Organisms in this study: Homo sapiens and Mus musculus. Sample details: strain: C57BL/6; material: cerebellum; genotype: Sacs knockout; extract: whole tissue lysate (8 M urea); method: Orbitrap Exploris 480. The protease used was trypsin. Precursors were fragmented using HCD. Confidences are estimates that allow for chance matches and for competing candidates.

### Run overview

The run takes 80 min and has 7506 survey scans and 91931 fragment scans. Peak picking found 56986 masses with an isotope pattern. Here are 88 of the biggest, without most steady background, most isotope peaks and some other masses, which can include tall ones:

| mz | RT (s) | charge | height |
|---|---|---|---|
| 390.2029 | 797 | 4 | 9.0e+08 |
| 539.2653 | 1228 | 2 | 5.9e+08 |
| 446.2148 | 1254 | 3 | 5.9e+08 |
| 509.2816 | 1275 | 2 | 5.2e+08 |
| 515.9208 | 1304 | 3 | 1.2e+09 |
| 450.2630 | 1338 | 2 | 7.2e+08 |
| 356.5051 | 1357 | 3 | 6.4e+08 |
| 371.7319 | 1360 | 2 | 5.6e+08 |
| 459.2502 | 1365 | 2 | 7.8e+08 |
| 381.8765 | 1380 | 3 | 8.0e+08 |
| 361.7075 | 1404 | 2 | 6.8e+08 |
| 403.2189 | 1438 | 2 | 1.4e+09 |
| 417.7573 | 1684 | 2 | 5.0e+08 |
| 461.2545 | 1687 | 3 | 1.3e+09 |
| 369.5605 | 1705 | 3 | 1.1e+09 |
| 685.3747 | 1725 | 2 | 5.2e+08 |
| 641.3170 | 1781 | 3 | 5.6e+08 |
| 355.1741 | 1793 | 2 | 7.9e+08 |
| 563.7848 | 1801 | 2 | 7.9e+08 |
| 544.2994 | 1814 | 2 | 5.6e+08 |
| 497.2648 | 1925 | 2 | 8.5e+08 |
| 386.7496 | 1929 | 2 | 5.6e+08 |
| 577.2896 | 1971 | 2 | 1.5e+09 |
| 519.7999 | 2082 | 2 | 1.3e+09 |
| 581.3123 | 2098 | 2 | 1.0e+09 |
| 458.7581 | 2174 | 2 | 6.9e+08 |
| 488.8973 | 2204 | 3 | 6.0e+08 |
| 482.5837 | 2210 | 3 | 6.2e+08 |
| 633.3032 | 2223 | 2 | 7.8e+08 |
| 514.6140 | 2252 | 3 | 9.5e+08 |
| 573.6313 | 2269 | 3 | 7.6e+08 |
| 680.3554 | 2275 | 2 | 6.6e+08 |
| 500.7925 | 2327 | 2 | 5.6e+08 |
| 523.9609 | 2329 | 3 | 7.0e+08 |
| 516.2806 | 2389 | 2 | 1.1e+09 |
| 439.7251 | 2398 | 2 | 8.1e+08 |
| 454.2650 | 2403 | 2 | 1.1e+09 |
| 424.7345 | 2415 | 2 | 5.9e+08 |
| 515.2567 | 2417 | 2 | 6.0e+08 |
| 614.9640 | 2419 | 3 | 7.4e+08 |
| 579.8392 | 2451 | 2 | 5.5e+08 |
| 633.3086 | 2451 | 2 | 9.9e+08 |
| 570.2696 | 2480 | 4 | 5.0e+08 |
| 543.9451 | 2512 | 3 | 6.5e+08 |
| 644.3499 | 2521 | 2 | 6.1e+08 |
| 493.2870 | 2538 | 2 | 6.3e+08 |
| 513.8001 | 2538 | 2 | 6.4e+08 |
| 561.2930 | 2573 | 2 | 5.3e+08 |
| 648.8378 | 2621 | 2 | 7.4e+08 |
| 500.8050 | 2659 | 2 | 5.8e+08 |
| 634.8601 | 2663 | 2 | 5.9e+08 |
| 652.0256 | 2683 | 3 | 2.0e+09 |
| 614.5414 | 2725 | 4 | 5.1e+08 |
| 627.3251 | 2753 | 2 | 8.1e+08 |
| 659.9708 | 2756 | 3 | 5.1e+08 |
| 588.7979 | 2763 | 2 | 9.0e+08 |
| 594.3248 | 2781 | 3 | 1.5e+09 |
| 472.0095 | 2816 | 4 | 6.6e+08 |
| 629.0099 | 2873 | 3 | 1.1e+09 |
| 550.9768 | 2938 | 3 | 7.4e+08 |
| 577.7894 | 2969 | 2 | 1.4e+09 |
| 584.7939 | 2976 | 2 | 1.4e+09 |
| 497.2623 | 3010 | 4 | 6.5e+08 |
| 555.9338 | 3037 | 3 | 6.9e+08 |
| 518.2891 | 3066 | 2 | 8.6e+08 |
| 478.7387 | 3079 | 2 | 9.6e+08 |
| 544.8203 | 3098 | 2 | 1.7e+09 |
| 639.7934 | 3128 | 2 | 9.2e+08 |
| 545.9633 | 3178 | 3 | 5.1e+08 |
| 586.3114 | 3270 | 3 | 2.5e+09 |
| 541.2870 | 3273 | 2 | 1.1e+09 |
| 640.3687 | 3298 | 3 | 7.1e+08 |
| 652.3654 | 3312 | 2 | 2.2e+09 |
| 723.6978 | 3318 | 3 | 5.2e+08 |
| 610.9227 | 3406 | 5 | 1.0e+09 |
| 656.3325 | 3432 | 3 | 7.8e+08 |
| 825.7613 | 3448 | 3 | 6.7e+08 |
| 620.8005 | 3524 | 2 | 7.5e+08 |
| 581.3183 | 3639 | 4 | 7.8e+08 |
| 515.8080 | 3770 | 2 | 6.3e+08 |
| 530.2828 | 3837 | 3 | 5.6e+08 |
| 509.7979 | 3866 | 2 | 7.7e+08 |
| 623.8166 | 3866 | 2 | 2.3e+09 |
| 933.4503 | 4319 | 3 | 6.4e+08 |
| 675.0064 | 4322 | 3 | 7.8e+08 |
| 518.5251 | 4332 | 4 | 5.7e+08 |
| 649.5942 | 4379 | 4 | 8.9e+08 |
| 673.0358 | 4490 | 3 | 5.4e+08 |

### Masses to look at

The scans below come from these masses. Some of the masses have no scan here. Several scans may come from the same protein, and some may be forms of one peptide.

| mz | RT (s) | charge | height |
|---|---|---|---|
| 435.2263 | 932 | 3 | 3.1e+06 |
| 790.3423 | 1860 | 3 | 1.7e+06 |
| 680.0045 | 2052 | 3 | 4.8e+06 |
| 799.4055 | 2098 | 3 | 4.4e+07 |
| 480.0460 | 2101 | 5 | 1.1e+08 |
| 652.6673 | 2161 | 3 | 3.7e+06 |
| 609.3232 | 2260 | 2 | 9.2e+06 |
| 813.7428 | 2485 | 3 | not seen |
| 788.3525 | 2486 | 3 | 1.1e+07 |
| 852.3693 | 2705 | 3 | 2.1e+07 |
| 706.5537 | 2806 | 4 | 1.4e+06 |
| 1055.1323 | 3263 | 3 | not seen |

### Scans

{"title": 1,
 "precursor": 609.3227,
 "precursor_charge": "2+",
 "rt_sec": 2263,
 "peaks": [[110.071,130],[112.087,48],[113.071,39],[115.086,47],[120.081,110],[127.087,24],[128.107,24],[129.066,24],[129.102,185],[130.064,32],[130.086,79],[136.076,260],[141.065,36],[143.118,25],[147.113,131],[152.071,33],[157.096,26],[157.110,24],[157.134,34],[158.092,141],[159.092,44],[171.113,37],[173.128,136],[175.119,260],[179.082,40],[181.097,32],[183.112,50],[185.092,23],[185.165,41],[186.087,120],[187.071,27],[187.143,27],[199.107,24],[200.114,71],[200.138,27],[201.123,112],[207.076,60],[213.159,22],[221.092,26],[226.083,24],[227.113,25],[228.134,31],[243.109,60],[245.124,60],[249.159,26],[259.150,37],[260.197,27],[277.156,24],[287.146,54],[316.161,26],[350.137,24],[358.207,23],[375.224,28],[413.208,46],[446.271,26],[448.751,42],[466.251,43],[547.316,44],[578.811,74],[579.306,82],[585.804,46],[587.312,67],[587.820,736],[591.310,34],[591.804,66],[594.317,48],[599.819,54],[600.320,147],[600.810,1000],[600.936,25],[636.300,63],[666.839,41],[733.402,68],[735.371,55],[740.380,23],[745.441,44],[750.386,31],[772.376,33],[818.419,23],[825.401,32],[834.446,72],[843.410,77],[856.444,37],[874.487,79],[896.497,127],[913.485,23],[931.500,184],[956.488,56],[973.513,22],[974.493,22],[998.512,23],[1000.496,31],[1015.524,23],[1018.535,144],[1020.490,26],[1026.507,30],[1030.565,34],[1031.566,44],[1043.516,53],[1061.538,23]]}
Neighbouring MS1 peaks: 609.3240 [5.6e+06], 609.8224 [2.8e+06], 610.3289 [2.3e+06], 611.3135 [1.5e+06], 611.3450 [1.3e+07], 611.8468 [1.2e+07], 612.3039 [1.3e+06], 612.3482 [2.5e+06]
Likeliest peptide: [Carbamyl]-RSPTWTALSR, 85%
Protein: Sodium/potassium-transporting ATPase subunit alpha-2 (Atp1a2, Q6PIE5)
Peak labels:
112.087 → immonium R-NH3
157.110 → y1-H2O
158.092 → y1-NH3
159.092 → immonium W
175.119 → y1
200.114 → b1
245.124 → y2-NH3
259.150 → a2
287.146 → b2
358.207 → y3-NH3
413.208 → b7-H2O^2+
446.271 → y4
466.251 → y8^2+
547.316 → y5
600.320 → precursor-H2O^2+
600.810 → precursor-NH3^2+
733.402 → y6
772.376 → b6
825.401 → b7-H2O
834.446 → y7
843.410 → b7
913.485 → y8-H2O
931.500 → y8
956.488 → b8
1015.524 → a9
1018.535 → y9
1026.507 → b9-NH3
1043.516 → b9

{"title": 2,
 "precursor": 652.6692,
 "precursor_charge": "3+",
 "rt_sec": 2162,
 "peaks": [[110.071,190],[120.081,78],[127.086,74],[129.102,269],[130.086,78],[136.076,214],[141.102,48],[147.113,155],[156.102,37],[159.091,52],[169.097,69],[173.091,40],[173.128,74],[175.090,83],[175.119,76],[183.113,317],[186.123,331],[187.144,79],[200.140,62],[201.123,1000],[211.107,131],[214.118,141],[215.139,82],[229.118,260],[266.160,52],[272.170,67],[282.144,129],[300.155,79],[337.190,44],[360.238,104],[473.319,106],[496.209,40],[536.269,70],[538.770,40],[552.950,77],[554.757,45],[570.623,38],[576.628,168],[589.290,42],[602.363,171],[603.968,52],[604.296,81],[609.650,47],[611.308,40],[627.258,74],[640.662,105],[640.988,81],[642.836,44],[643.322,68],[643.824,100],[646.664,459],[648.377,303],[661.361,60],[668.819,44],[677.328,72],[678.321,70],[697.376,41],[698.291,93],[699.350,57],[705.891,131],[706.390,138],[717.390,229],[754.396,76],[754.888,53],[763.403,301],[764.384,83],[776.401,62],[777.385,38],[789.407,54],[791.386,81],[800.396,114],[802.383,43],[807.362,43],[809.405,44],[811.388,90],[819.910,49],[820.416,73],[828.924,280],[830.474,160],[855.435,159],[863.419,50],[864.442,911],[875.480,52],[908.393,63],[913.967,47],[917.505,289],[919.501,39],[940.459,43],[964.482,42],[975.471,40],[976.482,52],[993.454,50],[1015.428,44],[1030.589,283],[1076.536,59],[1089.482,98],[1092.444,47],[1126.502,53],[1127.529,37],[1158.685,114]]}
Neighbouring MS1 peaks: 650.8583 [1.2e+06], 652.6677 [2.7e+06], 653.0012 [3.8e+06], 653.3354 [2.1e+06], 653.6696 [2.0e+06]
Likeliest peptide: EVAMDDHKLSLDELGRK, 99%
Protein: Sodium/potassium-transporting ATPase subunit alpha-2 (Atp1a2, Q6PIE5)
Peak labels:
110.071 → immonium H
129.102 → y1-H2O
130.086 → y1-NH3
147.113 → y1
201.123 → a2
211.107 → b2-H2O
229.118 → b2
266.160 → HK internal
282.144 → b3-H2O
300.155 → b3
360.238 → y3
473.319 → y4
552.950 → y14^3+
554.757 → b10-H2O^2+
576.628 → y15^3+
602.363 → y5
609.650 → y16^3+
646.664 → precursor-H2O^3+
648.377 → y11^2+
668.819 → b12-H2O^2+
697.376 → y12-NH3^2+
705.891 → y12^2+
706.390 → y12^2+ isotope
717.390 → y6
754.396 → y13-H2O^2+
754.888 → y13-NH3^2+
763.403 → y13^2+
820.416 → y14-NH3^2+
828.924 → y14^2+
830.474 → y7
855.435 → y15-H2O^2+
864.442 → y15^2+
908.393 → b8-H2O
917.505 → y8
1030.589 → y9
1158.685 → y10

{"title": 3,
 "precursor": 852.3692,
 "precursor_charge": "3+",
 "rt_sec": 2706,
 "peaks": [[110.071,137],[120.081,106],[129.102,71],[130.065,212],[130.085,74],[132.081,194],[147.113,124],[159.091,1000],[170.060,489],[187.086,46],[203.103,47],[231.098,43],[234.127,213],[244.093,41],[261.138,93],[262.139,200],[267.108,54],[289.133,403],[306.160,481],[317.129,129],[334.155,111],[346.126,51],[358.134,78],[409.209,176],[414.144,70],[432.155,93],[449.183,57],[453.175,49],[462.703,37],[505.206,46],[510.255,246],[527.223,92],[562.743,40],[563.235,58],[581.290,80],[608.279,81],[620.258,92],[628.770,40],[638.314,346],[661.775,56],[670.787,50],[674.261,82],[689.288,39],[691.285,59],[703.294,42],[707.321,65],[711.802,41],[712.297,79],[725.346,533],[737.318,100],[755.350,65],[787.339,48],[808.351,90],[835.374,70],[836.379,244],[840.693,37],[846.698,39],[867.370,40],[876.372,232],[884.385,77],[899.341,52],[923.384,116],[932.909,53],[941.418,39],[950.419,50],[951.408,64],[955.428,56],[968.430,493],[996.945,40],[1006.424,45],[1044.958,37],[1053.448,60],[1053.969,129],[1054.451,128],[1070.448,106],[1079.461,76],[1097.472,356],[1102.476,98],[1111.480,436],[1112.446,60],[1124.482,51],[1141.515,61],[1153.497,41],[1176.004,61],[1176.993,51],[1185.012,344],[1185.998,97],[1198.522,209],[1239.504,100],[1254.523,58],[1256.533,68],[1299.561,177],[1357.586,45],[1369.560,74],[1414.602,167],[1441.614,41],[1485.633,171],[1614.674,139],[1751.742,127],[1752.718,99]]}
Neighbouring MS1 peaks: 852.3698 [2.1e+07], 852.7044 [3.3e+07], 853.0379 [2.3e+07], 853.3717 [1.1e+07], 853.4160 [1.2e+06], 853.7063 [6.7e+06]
Likeliest peptide: WFDNQIHEADTTEDQSGATFDK, 99%
Protein: Sodium/potassium-transporting ATPase subunit alpha-2 (Atp1a2, Q6PIE5)
Peak labels:
110.071 → immonium H
120.081 → immonium F
129.102 → y1-H2O
130.085 → y1-NH3
147.113 → y1
159.091 → immonium W
203.103 → TT internal
231.098 → TE internal
244.093 → DQ internal
262.139 → y2
267.108 → HE internal
306.160 → a2
334.155 → b2
346.126 → TED internal
358.134 → DNQ internal
409.209 → y3
449.183 → b3
453.175 → HEAD internal
462.703 → b7-NH3^2+
505.206 → FDNQ internal
510.255 → y4
527.223 → b8-NH3^2+
562.743 → b9-NH3^2+
581.290 → y5
620.258 → b10-NH3^2+
628.770 → b10^2+
638.314 → y6
670.787 → b11-NH3^2+
674.261 → b5-NH3
691.285 → b5
725.346 → y7
787.339 → b6-NH3
836.379 → y8-NH3
846.698 → precursor-NH3^3+
867.370 → y16-H2O^2+
876.372 → y16^2+
932.909 → y17^2+
941.418 → b7
950.419 → y9-H2O
951.408 → y9-NH3
968.430 → y9
996.945 → y18^2+
1044.958 → y19-H2O^2+
1053.448 → b8-NH3
1053.969 → y19^2+
1079.461 → y10-H2O
1097.472 → y10
1102.476 → y20-H2O^2+
1111.480 → y20^2+
1124.482 → b9-NH3
1141.515 → b9
1176.004 → y21-H2O^2+
1185.012 → y21^2+
1198.522 → y11
1239.504 → b10-NH3
1256.533 → b10
1299.561 → y12
1357.586 → b11
1414.602 → y13
1441.614 → b12-NH3
1485.633 → y14
1614.674 → y15
1751.742 → y16

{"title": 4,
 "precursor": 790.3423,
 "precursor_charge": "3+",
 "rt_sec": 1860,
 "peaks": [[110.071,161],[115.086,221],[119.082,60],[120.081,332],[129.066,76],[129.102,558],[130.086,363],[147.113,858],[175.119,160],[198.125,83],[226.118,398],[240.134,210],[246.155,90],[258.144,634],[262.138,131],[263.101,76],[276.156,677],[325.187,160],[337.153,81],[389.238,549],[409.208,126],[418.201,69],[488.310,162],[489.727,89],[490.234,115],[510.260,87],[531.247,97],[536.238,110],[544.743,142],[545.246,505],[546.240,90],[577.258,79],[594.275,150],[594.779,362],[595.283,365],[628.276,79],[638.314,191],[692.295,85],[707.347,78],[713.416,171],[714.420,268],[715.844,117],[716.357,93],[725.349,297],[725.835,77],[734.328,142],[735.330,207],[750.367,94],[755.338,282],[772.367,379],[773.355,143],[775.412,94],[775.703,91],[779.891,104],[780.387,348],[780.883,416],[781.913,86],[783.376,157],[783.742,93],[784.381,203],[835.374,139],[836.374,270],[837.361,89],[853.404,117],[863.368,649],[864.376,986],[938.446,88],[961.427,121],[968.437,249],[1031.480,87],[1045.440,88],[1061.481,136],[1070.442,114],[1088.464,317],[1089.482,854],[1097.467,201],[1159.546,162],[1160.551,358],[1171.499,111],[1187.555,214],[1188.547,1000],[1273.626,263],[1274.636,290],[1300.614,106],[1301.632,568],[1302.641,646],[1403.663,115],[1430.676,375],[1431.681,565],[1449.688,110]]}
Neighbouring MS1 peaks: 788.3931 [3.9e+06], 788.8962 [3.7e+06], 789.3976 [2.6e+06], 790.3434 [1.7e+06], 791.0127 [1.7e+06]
Against scan 3, this peptide measures about 186.08 Da lighter. Shared peaks include scan 3's y1, y2, y3, y4, y6, y7, y9 and y10. Moved by the same mass: that scan's b3 to 263.101 (b2 here), b7 to 755.338 (b6 here), b10 to 1070.442 (b9 here), b11 to 1171.499 (b10 here).
Likeliest peptide: FDNQIHEADTTEDQSGATFDK, 99%
Protein: Sodium/potassium-transporting ATPase subunit alpha-2 (Atp1a2, Q6PIE5)
Peak labels:
110.071 → immonium H
120.081 → immonium F
129.102 → y1-H2O
130.086 → y1-NH3
147.113 → y1
262.138 → y2
263.101 → b2
409.208 → y3
418.201 → y8-H2O^2+
510.260 → y4
577.258 → b10-H2O^2+
628.276 → b11-NH3^2+
638.314 → y6
692.295 → b12-H2O^2+
707.347 → y7-H2O
725.349 → y7
734.328 → y14-H2O^2+
755.338 → b6
836.374 → y8-NH3
853.404 → y8
968.437 → y9
1045.440 → b19-H2O^2+
1070.442 → b9
1097.467 → y10
1171.499 → b10

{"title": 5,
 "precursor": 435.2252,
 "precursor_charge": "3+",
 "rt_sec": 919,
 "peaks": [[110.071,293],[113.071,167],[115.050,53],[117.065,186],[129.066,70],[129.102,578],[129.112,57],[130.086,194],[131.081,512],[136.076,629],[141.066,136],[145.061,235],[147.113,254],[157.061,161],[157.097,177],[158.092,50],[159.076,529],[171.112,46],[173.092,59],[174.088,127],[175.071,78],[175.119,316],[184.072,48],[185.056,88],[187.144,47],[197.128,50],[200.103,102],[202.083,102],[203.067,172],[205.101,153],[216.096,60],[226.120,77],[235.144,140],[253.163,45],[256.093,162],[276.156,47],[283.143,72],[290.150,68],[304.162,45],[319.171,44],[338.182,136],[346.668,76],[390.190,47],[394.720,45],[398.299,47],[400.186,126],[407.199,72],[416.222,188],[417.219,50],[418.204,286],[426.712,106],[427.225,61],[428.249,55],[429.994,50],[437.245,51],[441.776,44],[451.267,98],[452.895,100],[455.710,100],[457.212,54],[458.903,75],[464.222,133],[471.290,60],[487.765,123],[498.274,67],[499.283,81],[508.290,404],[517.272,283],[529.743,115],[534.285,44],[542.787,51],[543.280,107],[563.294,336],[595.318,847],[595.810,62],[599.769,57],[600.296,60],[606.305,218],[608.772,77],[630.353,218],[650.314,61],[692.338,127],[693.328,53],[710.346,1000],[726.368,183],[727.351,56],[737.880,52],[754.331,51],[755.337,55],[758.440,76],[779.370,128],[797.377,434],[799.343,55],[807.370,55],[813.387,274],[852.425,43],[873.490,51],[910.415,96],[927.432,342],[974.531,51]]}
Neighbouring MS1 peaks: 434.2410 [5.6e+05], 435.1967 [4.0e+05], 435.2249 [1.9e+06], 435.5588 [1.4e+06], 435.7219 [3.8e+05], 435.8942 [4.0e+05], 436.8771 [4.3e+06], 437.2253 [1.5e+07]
Likeliest peptide: NSQTDKLVNER, 99%
Protein: Sodium/potassium-transporting ATPase subunit alpha-2 (Atp1a2, Q6PIE5)
Peak labels:
129.112 → immonium R
158.092 → y1-NH3
174.088 → a2
175.119 → y1
184.072 → b2-H2O
185.056 → b2-NH3
202.083 → b2
304.162 → y2
418.204 → y3
437.245 → y7^2+
487.765 → y8^2+
517.272 → y4
542.787 → y9-H2O^2+
543.280 → y9-NH3^2+
595.318 → y10^2+
630.353 → y5
758.440 → y6
873.490 → y7
974.531 → y8

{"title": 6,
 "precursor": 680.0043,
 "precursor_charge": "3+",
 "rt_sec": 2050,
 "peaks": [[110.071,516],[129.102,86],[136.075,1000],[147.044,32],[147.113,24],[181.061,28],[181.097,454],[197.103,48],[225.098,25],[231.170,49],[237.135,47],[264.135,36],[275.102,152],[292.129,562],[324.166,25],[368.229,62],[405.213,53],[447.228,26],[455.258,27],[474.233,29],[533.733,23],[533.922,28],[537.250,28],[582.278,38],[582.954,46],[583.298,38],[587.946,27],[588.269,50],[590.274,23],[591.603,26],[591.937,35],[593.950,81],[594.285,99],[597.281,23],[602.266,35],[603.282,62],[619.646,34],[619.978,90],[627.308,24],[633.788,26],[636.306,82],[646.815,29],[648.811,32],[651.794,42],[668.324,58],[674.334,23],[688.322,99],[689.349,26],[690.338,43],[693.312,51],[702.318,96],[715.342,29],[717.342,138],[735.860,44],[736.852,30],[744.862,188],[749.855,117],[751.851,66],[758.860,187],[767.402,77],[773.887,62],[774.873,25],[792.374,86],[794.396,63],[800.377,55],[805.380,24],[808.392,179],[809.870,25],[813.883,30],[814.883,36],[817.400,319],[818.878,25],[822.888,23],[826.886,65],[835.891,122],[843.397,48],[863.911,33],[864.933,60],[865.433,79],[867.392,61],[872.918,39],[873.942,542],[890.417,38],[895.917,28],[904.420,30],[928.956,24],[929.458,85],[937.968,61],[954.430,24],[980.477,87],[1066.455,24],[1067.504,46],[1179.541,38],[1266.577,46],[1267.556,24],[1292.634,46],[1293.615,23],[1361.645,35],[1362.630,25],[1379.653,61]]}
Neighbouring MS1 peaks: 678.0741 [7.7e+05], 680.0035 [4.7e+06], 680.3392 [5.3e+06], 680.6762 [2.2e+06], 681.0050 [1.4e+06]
Likeliest peptide: YQLSIHEREDSPQSHVL, 99%
Protein: Sodium/potassium-transporting ATPase subunit alpha-2 (Atp1a2, Q6PIE5)
Peak labels:
110.071 → immonium H
136.075 → immonium Y
197.103 → SH-CO internal
225.098 → SH internal
231.170 → y2
237.135 → HV internal
264.135 → a2
275.102 → b2-NH3
292.129 → b2
324.166 → SHV internal
368.229 → y3
405.213 → b3
455.258 → y4
474.233 → b4-H2O
636.306 → b10^2+
648.811 → y11^2+
674.334 → precursor-NH3^3+
717.342 → y12^2+
767.402 → y7
773.887 → y13^2+
792.374 → b13^2+
808.392 → y14-H2O^2+
817.400 → y14^2+
826.886 → b14-H2O^2+
835.891 → b14^2+
864.933 → y15-H2O^2+
865.433 → y15-NH3^2+
873.942 → y15^2+
904.420 → b15^2+
928.956 → y16-H2O^2+
929.458 → y16-NH3^2+
937.968 → y16^2+

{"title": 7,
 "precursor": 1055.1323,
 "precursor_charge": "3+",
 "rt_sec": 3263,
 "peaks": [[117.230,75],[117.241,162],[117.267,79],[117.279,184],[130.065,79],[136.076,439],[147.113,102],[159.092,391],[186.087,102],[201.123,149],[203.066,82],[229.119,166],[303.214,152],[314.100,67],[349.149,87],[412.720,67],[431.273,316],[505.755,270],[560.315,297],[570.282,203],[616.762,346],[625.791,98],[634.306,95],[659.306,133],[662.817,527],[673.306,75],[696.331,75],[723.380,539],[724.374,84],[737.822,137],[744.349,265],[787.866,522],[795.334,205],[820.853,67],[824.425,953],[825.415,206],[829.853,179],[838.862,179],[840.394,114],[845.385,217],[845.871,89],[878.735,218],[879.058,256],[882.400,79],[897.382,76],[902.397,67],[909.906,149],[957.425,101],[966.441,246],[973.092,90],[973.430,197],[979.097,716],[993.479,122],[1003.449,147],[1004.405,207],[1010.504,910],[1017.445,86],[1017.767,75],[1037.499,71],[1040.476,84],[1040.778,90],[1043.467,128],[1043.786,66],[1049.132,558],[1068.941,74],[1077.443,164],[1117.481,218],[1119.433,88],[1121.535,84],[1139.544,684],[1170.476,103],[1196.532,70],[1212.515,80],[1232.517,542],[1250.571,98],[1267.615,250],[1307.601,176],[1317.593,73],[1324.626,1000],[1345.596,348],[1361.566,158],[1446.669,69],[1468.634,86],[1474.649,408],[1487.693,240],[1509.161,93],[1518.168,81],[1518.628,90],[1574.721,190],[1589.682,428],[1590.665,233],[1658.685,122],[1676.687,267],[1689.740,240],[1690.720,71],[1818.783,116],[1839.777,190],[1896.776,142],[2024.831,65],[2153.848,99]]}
Likeliest peptide: LDWDDRTTNDLEDSYGQEWTYEQRK, 99%
Protein: Sodium/potassium-transporting ATPase subunit alpha-2 (Atp1a2, Q6PIE5)
Peak labels:
136.076 → immonium Y
147.113 → y1
159.092 → immonium W
186.087 → GQ internal
201.123 → a2
203.066 → DS internal
229.119 → b2
303.214 → y2
349.149 → YGQ internal
412.720 → y6^2+
431.273 → y3
505.755 → y7^2+
560.315 → y4
570.282 → y8^2+
616.762 → b10^2+
625.791 → y9-NH3^2+
634.306 → y9^2+
662.817 → y10^2+
673.306 → b11^2+
723.380 → y5
737.822 → b12^2+
744.349 → y11^2+
787.866 → y12^2+
795.334 → b13^2+
824.425 → y6
829.853 → b14-H2O^2+
838.862 → b14^2+
845.385 → y13^2+
902.397 → b7
909.906 → y14^2+
957.425 → y15-H2O^2+
966.441 → y15^2+
979.097 → y23^3+
993.479 → y7-NH3
1003.449 → b8
1004.405 → b17-NH3^2+
1010.504 → y7
1017.445 → y24^3+
1049.132 → precursor-H2O^3+
1068.941 → b18-NH3^2+
1077.443 → b18^2+
1117.481 → b9
1121.535 → y8-H2O
1139.544 → y8
1170.476 → b19^2+
1212.515 → b20-NH3^2+
1232.517 → b10
1250.571 → y9-NH3
1267.615 → y9
1307.601 → y10-NH3
1317.593 → y21^2+
1324.626 → y10
1345.596 → b11
1474.649 → b12
1487.693 → y11
1509.161 → b24^2+
1574.721 → y12
1589.682 → b13
1658.685 → b14-H2O
1676.687 → b14
1689.740 → y13
1818.783 → y14
1839.777 → b15
1896.776 → b16
2024.831 → b17
2153.848 → b18

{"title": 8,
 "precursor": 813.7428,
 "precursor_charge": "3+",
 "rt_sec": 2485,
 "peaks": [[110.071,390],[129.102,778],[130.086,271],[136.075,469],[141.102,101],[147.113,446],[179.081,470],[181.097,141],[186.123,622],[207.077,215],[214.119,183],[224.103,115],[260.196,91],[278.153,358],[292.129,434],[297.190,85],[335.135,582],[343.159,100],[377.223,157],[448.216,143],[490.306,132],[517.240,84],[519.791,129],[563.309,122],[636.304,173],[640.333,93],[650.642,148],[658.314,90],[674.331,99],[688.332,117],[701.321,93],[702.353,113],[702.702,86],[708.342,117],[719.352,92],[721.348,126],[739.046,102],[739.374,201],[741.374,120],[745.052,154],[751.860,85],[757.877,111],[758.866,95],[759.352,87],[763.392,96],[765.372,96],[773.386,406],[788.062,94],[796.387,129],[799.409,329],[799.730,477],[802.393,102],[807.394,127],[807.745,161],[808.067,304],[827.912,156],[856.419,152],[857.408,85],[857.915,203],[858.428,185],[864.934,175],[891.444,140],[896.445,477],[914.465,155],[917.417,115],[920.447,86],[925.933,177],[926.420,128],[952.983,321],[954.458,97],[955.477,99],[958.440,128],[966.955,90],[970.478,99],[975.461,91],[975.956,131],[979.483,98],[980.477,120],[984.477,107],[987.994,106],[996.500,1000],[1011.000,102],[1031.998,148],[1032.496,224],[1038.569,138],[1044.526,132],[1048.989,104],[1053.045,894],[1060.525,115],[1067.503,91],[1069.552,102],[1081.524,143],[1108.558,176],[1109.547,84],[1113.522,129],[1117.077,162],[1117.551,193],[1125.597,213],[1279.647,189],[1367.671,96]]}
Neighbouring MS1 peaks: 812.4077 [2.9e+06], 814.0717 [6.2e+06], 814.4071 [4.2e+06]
Likeliest peptide: [Carbamyl]-YQLSIHEREDSPQSHVLVMK, 75%
Protein: Sodium/potassium-transporting ATPase subunit alpha-2 (Atp1a2, Q6PIE5), if the peptide is right
Peak labels:
110.071 → immonium H
129.102 → y1-H2O
130.086 → y1-NH3
136.075 → immonium Y
147.113 → y1
179.081 → a1
207.077 → b1
278.153 → y2
335.135 → b2
377.223 → y3
448.216 → b3
490.306 → y4
517.240 → b4-H2O
519.791 → y9^2+
563.309 → y10^2+
701.321 → b11^2+
745.052 → y19^3+
763.392 → y13^2+
807.745 → precursor-H2O^3+
808.067 → precursor-NH3^3+
827.912 → y14^2+
896.445 → y15^2+
917.417 → b15-NH3^2+
925.933 → b15^2+
952.983 → y16^2+
966.955 → b16-NH3^2+
975.461 → b16^2+
975.956 → b16^2+ isotope
987.994 → y17-NH3^2+
996.500 → y17^2+
1031.998 → b17^2+
1032.496 → b17^2+ isotope
1038.569 → y9
1044.526 → y18-NH3^2+
1053.045 → y18^2+
1081.524 → b18^2+
1108.558 → y19-NH3^2+
1117.077 → y19^2+
1125.597 → y10

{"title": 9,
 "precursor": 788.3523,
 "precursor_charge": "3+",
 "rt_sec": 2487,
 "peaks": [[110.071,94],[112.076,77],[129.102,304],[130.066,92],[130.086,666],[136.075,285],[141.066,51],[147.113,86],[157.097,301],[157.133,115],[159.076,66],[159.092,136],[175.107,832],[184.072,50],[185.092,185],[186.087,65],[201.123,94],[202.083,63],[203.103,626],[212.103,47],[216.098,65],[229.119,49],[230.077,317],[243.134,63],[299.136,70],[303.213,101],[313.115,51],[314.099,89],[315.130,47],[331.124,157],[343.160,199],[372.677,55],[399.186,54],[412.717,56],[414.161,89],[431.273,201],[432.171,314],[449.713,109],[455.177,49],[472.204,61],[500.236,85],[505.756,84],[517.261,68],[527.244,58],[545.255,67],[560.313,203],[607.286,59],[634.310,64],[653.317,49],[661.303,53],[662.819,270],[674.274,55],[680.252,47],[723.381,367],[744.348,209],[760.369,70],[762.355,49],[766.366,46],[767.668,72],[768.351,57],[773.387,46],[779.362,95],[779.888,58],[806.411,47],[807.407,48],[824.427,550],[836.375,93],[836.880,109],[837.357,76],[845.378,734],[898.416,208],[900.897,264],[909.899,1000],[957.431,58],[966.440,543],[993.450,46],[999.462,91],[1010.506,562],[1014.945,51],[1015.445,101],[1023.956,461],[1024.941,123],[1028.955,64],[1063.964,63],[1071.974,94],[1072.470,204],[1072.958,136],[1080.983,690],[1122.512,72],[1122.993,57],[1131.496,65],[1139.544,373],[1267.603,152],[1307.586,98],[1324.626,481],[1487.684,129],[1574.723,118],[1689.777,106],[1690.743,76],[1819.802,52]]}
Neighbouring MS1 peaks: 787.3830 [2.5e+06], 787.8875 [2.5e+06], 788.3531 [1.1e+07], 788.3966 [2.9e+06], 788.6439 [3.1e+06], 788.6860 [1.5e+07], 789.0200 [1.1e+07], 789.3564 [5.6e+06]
Relative to scan 7, this peptide measures about 800.34 Da lighter. Recurring here: that scan's y10, y10^2+, y11, y11^2+, y12, y13^2+, y14^2+ and y15^2+. Shifted by that mass: that scan's b8 to 203.103 (b2 here), b10 to 432.171 (b4 here), b11 to 545.255 (b5 here).
Likeliest peptide: TTNDLEDSYGQEWTYEQRK, 99%
Protein: Sodium/potassium-transporting ATPase subunit alpha-2 (Atp1a2, Q6PIE5)
Peak labels:
129.102 → y1-H2O
130.086 → y1-NH3
136.075 → immonium Y
147.113 → y1
159.092 → immonium W
175.107 → a2
185.092 → b2-H2O
186.087 → GQ internal
201.123 → DL-CO internal
202.083 → ND-CO internal
203.103 → b2
216.098 → TN internal
229.119 → DL internal
230.077 → ND internal
243.134 → LE internal
299.136 → b3-H2O
303.213 → y2
313.115 → TND-H2O internal
315.130 → GQE internal
331.124 → TND internal
343.160 → NDL internal
412.717 → y6^2+
414.161 → b4-H2O
431.273 → y3
432.171 → b4
472.204 → NDLE internal
505.756 → y7^2+
517.261 → a5
527.244 → b5-H2O
545.255 → b5
560.313 → y4
634.310 → y9^2+
662.819 → y10^2+
723.381 → y5
744.348 → y11^2+
806.411 → y6-H2O
807.407 → y6-NH3
824.427 → y6
836.375 → y13-H2O^2+
836.880 → y13-H2O^2+ isotope
845.378 → y13^2+
900.897 → y14-H2O^2+
909.899 → y14^2+
957.431 → y15-H2O^2+
966.440 → y15^2+
1010.506 → y7
1014.945 → y16-H2O^2+
1015.445 → y16-NH3^2+
1023.956 → y16^2+
1071.974 → y17-H2O^2+
1072.470 → y17-NH3^2+
1080.983 → y17^2+
1122.512 → y8-NH3
1122.993 → y18-NH3^2+
1131.496 → y18^2+
1139.544 → y8
1267.603 → y9
1307.586 → y10-NH3
1324.626 → y10
1487.684 → y11
1574.723 → y12

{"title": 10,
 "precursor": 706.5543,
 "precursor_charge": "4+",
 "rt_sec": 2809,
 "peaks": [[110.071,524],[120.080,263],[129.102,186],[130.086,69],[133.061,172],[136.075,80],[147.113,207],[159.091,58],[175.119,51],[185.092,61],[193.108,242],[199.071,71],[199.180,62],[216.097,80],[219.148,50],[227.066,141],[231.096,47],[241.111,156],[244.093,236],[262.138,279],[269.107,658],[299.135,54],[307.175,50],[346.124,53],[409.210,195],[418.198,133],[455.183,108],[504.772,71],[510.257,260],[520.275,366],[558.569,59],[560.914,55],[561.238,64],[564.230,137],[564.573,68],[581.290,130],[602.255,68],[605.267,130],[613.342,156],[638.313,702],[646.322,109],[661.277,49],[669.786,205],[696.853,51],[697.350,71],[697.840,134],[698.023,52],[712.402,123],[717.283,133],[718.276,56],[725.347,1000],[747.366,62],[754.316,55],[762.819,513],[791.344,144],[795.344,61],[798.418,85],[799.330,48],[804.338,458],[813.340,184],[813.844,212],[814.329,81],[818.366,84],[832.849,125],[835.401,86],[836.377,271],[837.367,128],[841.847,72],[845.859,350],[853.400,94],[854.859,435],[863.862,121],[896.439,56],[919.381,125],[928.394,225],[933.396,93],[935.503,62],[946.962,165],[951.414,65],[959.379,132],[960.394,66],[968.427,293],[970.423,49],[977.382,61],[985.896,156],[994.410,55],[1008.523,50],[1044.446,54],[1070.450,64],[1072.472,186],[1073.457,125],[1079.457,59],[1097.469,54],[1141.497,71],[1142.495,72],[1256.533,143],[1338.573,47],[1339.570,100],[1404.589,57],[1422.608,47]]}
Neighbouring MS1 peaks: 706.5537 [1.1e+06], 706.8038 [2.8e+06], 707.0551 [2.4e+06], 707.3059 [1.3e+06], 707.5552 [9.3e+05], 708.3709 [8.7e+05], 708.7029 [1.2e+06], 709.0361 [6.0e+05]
Against scan 3, this peptide measures about 268.10 Da heavier. Shared peaks include scan 3's y2, y3, y4, y5, y6, y7, y9 and y10. Shifted by that mass, divided by the ion's charge: that scan's b2 to 602.255 (b4 here), b3 to 717.283 (b5 here), b5 to 959.379 (b7 here), b10^2+ to 762.819 (b12^2+ here).
Likeliest peptide: HMWFDNQIHEADTTEDQSGATFDK, 99%
Protein: Sodium/potassium-transporting ATPase subunit alpha-2 (Atp1a2, Q6PIE5)
Peak labels:
110.071 → immonium H
120.080 → immonium F
129.102 → y1-H2O
130.086 → y1-NH3
147.113 → y1
159.091 → immonium W
216.097 → QS internal
231.096 → TE internal
241.111 → a2
244.093 → DQ internal
262.138 → y2
269.107 → b2
346.124 → TED internal
409.210 → y3
418.198 → y8-H2O^2+
455.183 → b3
510.257 → y4
581.290 → y5
602.255 → b4
605.267 → b9^2+
638.313 → y6
661.277 → b10-NH3^2+
669.786 → b10^2+
717.283 → b5
725.347 → y7
754.316 → b12-NH3^2+
762.819 → b12^2+
799.330 → y15-NH3^2+
804.338 → b13-H2O^2+
813.340 → b13^2+
813.844 → b13^2+ isotope
835.401 → y8-H2O
836.377 → y8-NH3
853.400 → y8
854.859 → b14-H2O^2+
863.862 → b14^2+
919.381 → b15-H2O^2+
928.394 → b15^2+
951.414 → y9-NH3
959.379 → b7
968.427 → y9
977.382 → b16-NH3^2+
985.896 → b16^2+
1072.472 → b8
1079.457 → y10-H2O
1097.469 → y10
1338.573 → b10

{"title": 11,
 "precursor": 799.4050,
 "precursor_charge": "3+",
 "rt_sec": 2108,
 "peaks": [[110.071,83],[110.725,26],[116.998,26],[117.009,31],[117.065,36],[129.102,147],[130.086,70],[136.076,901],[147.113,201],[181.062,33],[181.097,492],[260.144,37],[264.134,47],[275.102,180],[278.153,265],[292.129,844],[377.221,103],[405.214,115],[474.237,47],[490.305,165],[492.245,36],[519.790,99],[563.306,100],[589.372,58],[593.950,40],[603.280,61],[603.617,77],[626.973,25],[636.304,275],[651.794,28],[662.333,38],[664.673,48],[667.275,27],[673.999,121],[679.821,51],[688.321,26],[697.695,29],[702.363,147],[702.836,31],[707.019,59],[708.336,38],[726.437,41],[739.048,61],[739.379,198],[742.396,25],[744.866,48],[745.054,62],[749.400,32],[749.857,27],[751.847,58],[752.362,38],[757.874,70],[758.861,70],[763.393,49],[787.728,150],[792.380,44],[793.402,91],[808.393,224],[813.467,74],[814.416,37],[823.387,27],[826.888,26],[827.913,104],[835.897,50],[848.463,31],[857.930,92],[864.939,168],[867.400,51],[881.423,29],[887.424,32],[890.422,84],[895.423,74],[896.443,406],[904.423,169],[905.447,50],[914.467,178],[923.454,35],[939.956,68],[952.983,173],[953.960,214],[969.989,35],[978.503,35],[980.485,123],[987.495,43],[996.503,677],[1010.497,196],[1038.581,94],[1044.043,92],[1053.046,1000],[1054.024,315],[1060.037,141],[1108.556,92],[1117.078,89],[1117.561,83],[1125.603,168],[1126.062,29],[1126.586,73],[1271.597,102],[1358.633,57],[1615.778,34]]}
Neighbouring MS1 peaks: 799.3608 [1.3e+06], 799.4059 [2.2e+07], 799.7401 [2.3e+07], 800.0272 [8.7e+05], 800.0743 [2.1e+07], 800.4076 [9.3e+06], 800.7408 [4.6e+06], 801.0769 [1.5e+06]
Compared with scan 6, the neutral mass is about 358.20 Da heavier. Recurring here: scan 6's b2, b3, b10^2+, b13^2+, b14^2+ and b15^2+. Shifted by that mass, divided by the ion's charge: scan 6's y2 to 589.372 (y5 here), y3 to 726.437 (y6 here), y4 to 813.467 (y7 here), y7 to 1125.603 (y10 here), y11^2+ to 827.913 (y14^2+ here).
Likeliest peptide: YQLSIHEREDSPQSHVLVMK, 99%
Protein: Sodium/potassium-transporting ATPase subunit alpha-2 (Atp1a2, Q6PIE5)
Peak labels:
110.071 → immonium H
129.102 → y1-H2O
130.086 → y1-NH3
136.076 → immonium Y
147.113 → y1
260.144 → y2-H2O
264.134 → a2
275.102 → b2-NH3
278.153 → y2
292.129 → b2
377.221 → y3
405.214 → b3
474.237 → b4-H2O
490.305 → y4
492.245 → b4
519.790 → y9^2+
563.306 → y10^2+
589.372 → y5
636.304 → b10^2+
664.673 → y17^3+
679.821 → b11^2+
702.363 → y18^3+
726.437 → y6
742.396 → b6
745.054 → y19^3+
763.393 → y13^2+
792.380 → b13^2+
793.402 → precursor-H2O^3+
813.467 → y7
826.888 → b14-H2O^2+
827.913 → y14^2+
835.897 → b14^2+
895.423 → b15-H2O^2+
896.443 → y15^2+
904.423 → b15^2+
952.983 → y16^2+
953.960 → b16^2+
987.495 → y17-H2O^2+
996.503 → y17^2+
1010.497 → b17^2+
1038.581 → y9
1044.043 → y18-H2O^2+
1053.046 → y18^2+
1060.037 → b18^2+
1108.556 → y19-NH3^2+
1117.078 → y19^2+
1125.603 → y10
1271.597 → b10
1358.633 → b11

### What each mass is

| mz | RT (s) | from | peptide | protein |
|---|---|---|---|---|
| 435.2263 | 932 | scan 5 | NSQTDKLVNER | Atp1a2 |
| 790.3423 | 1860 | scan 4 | FDNQIHEADTTEDQSGATFDK | Atp1a2 |
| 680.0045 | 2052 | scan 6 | YQLSIHEREDSPQSHVL | Atp1a2 |
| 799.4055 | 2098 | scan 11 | YQLSIHEREDSPQSHVLVMK | Atp1a2 |
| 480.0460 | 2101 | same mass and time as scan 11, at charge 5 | YQLSIHEREDSPQSHVLVMK | Atp1a2 |
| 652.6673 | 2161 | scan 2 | EVAMDDHKLSLDELGRK | Atp1a2 |
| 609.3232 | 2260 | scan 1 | [Carbamyl]-RSPTWTALSR | Atp1a2 |
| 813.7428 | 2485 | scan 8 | [Carbamyl]-YQLSIHEREDSPQSHVLVMK (uncertain) | Atp1a2, if the peptide is right |
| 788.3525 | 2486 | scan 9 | TTNDLEDSYGQEWTYEQRK | Atp1a2 |
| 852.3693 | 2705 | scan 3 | WFDNQIHEADTTEDQSGATFDK | Atp1a2 |
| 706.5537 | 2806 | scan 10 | HMWFDNQIHEADTTEDQSGATFDK | Atp1a2 |
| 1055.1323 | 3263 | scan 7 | LDWDDRTTNDLEDSYGQEWTYEQRK | Atp1a2 |

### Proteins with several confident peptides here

- Scans 1, 2, 3, 4, 5, 6, 7, 9, 10 and 11: 10 peptides of Sodium/potassium-transporting ATPase subunit alpha-2 (Atp1a2, Q6PIE5). These scans cover residues 36-52, 388-421, 486-505, 835-845 and 885-909 of its 1020 residues. Scan 8 may belong here too.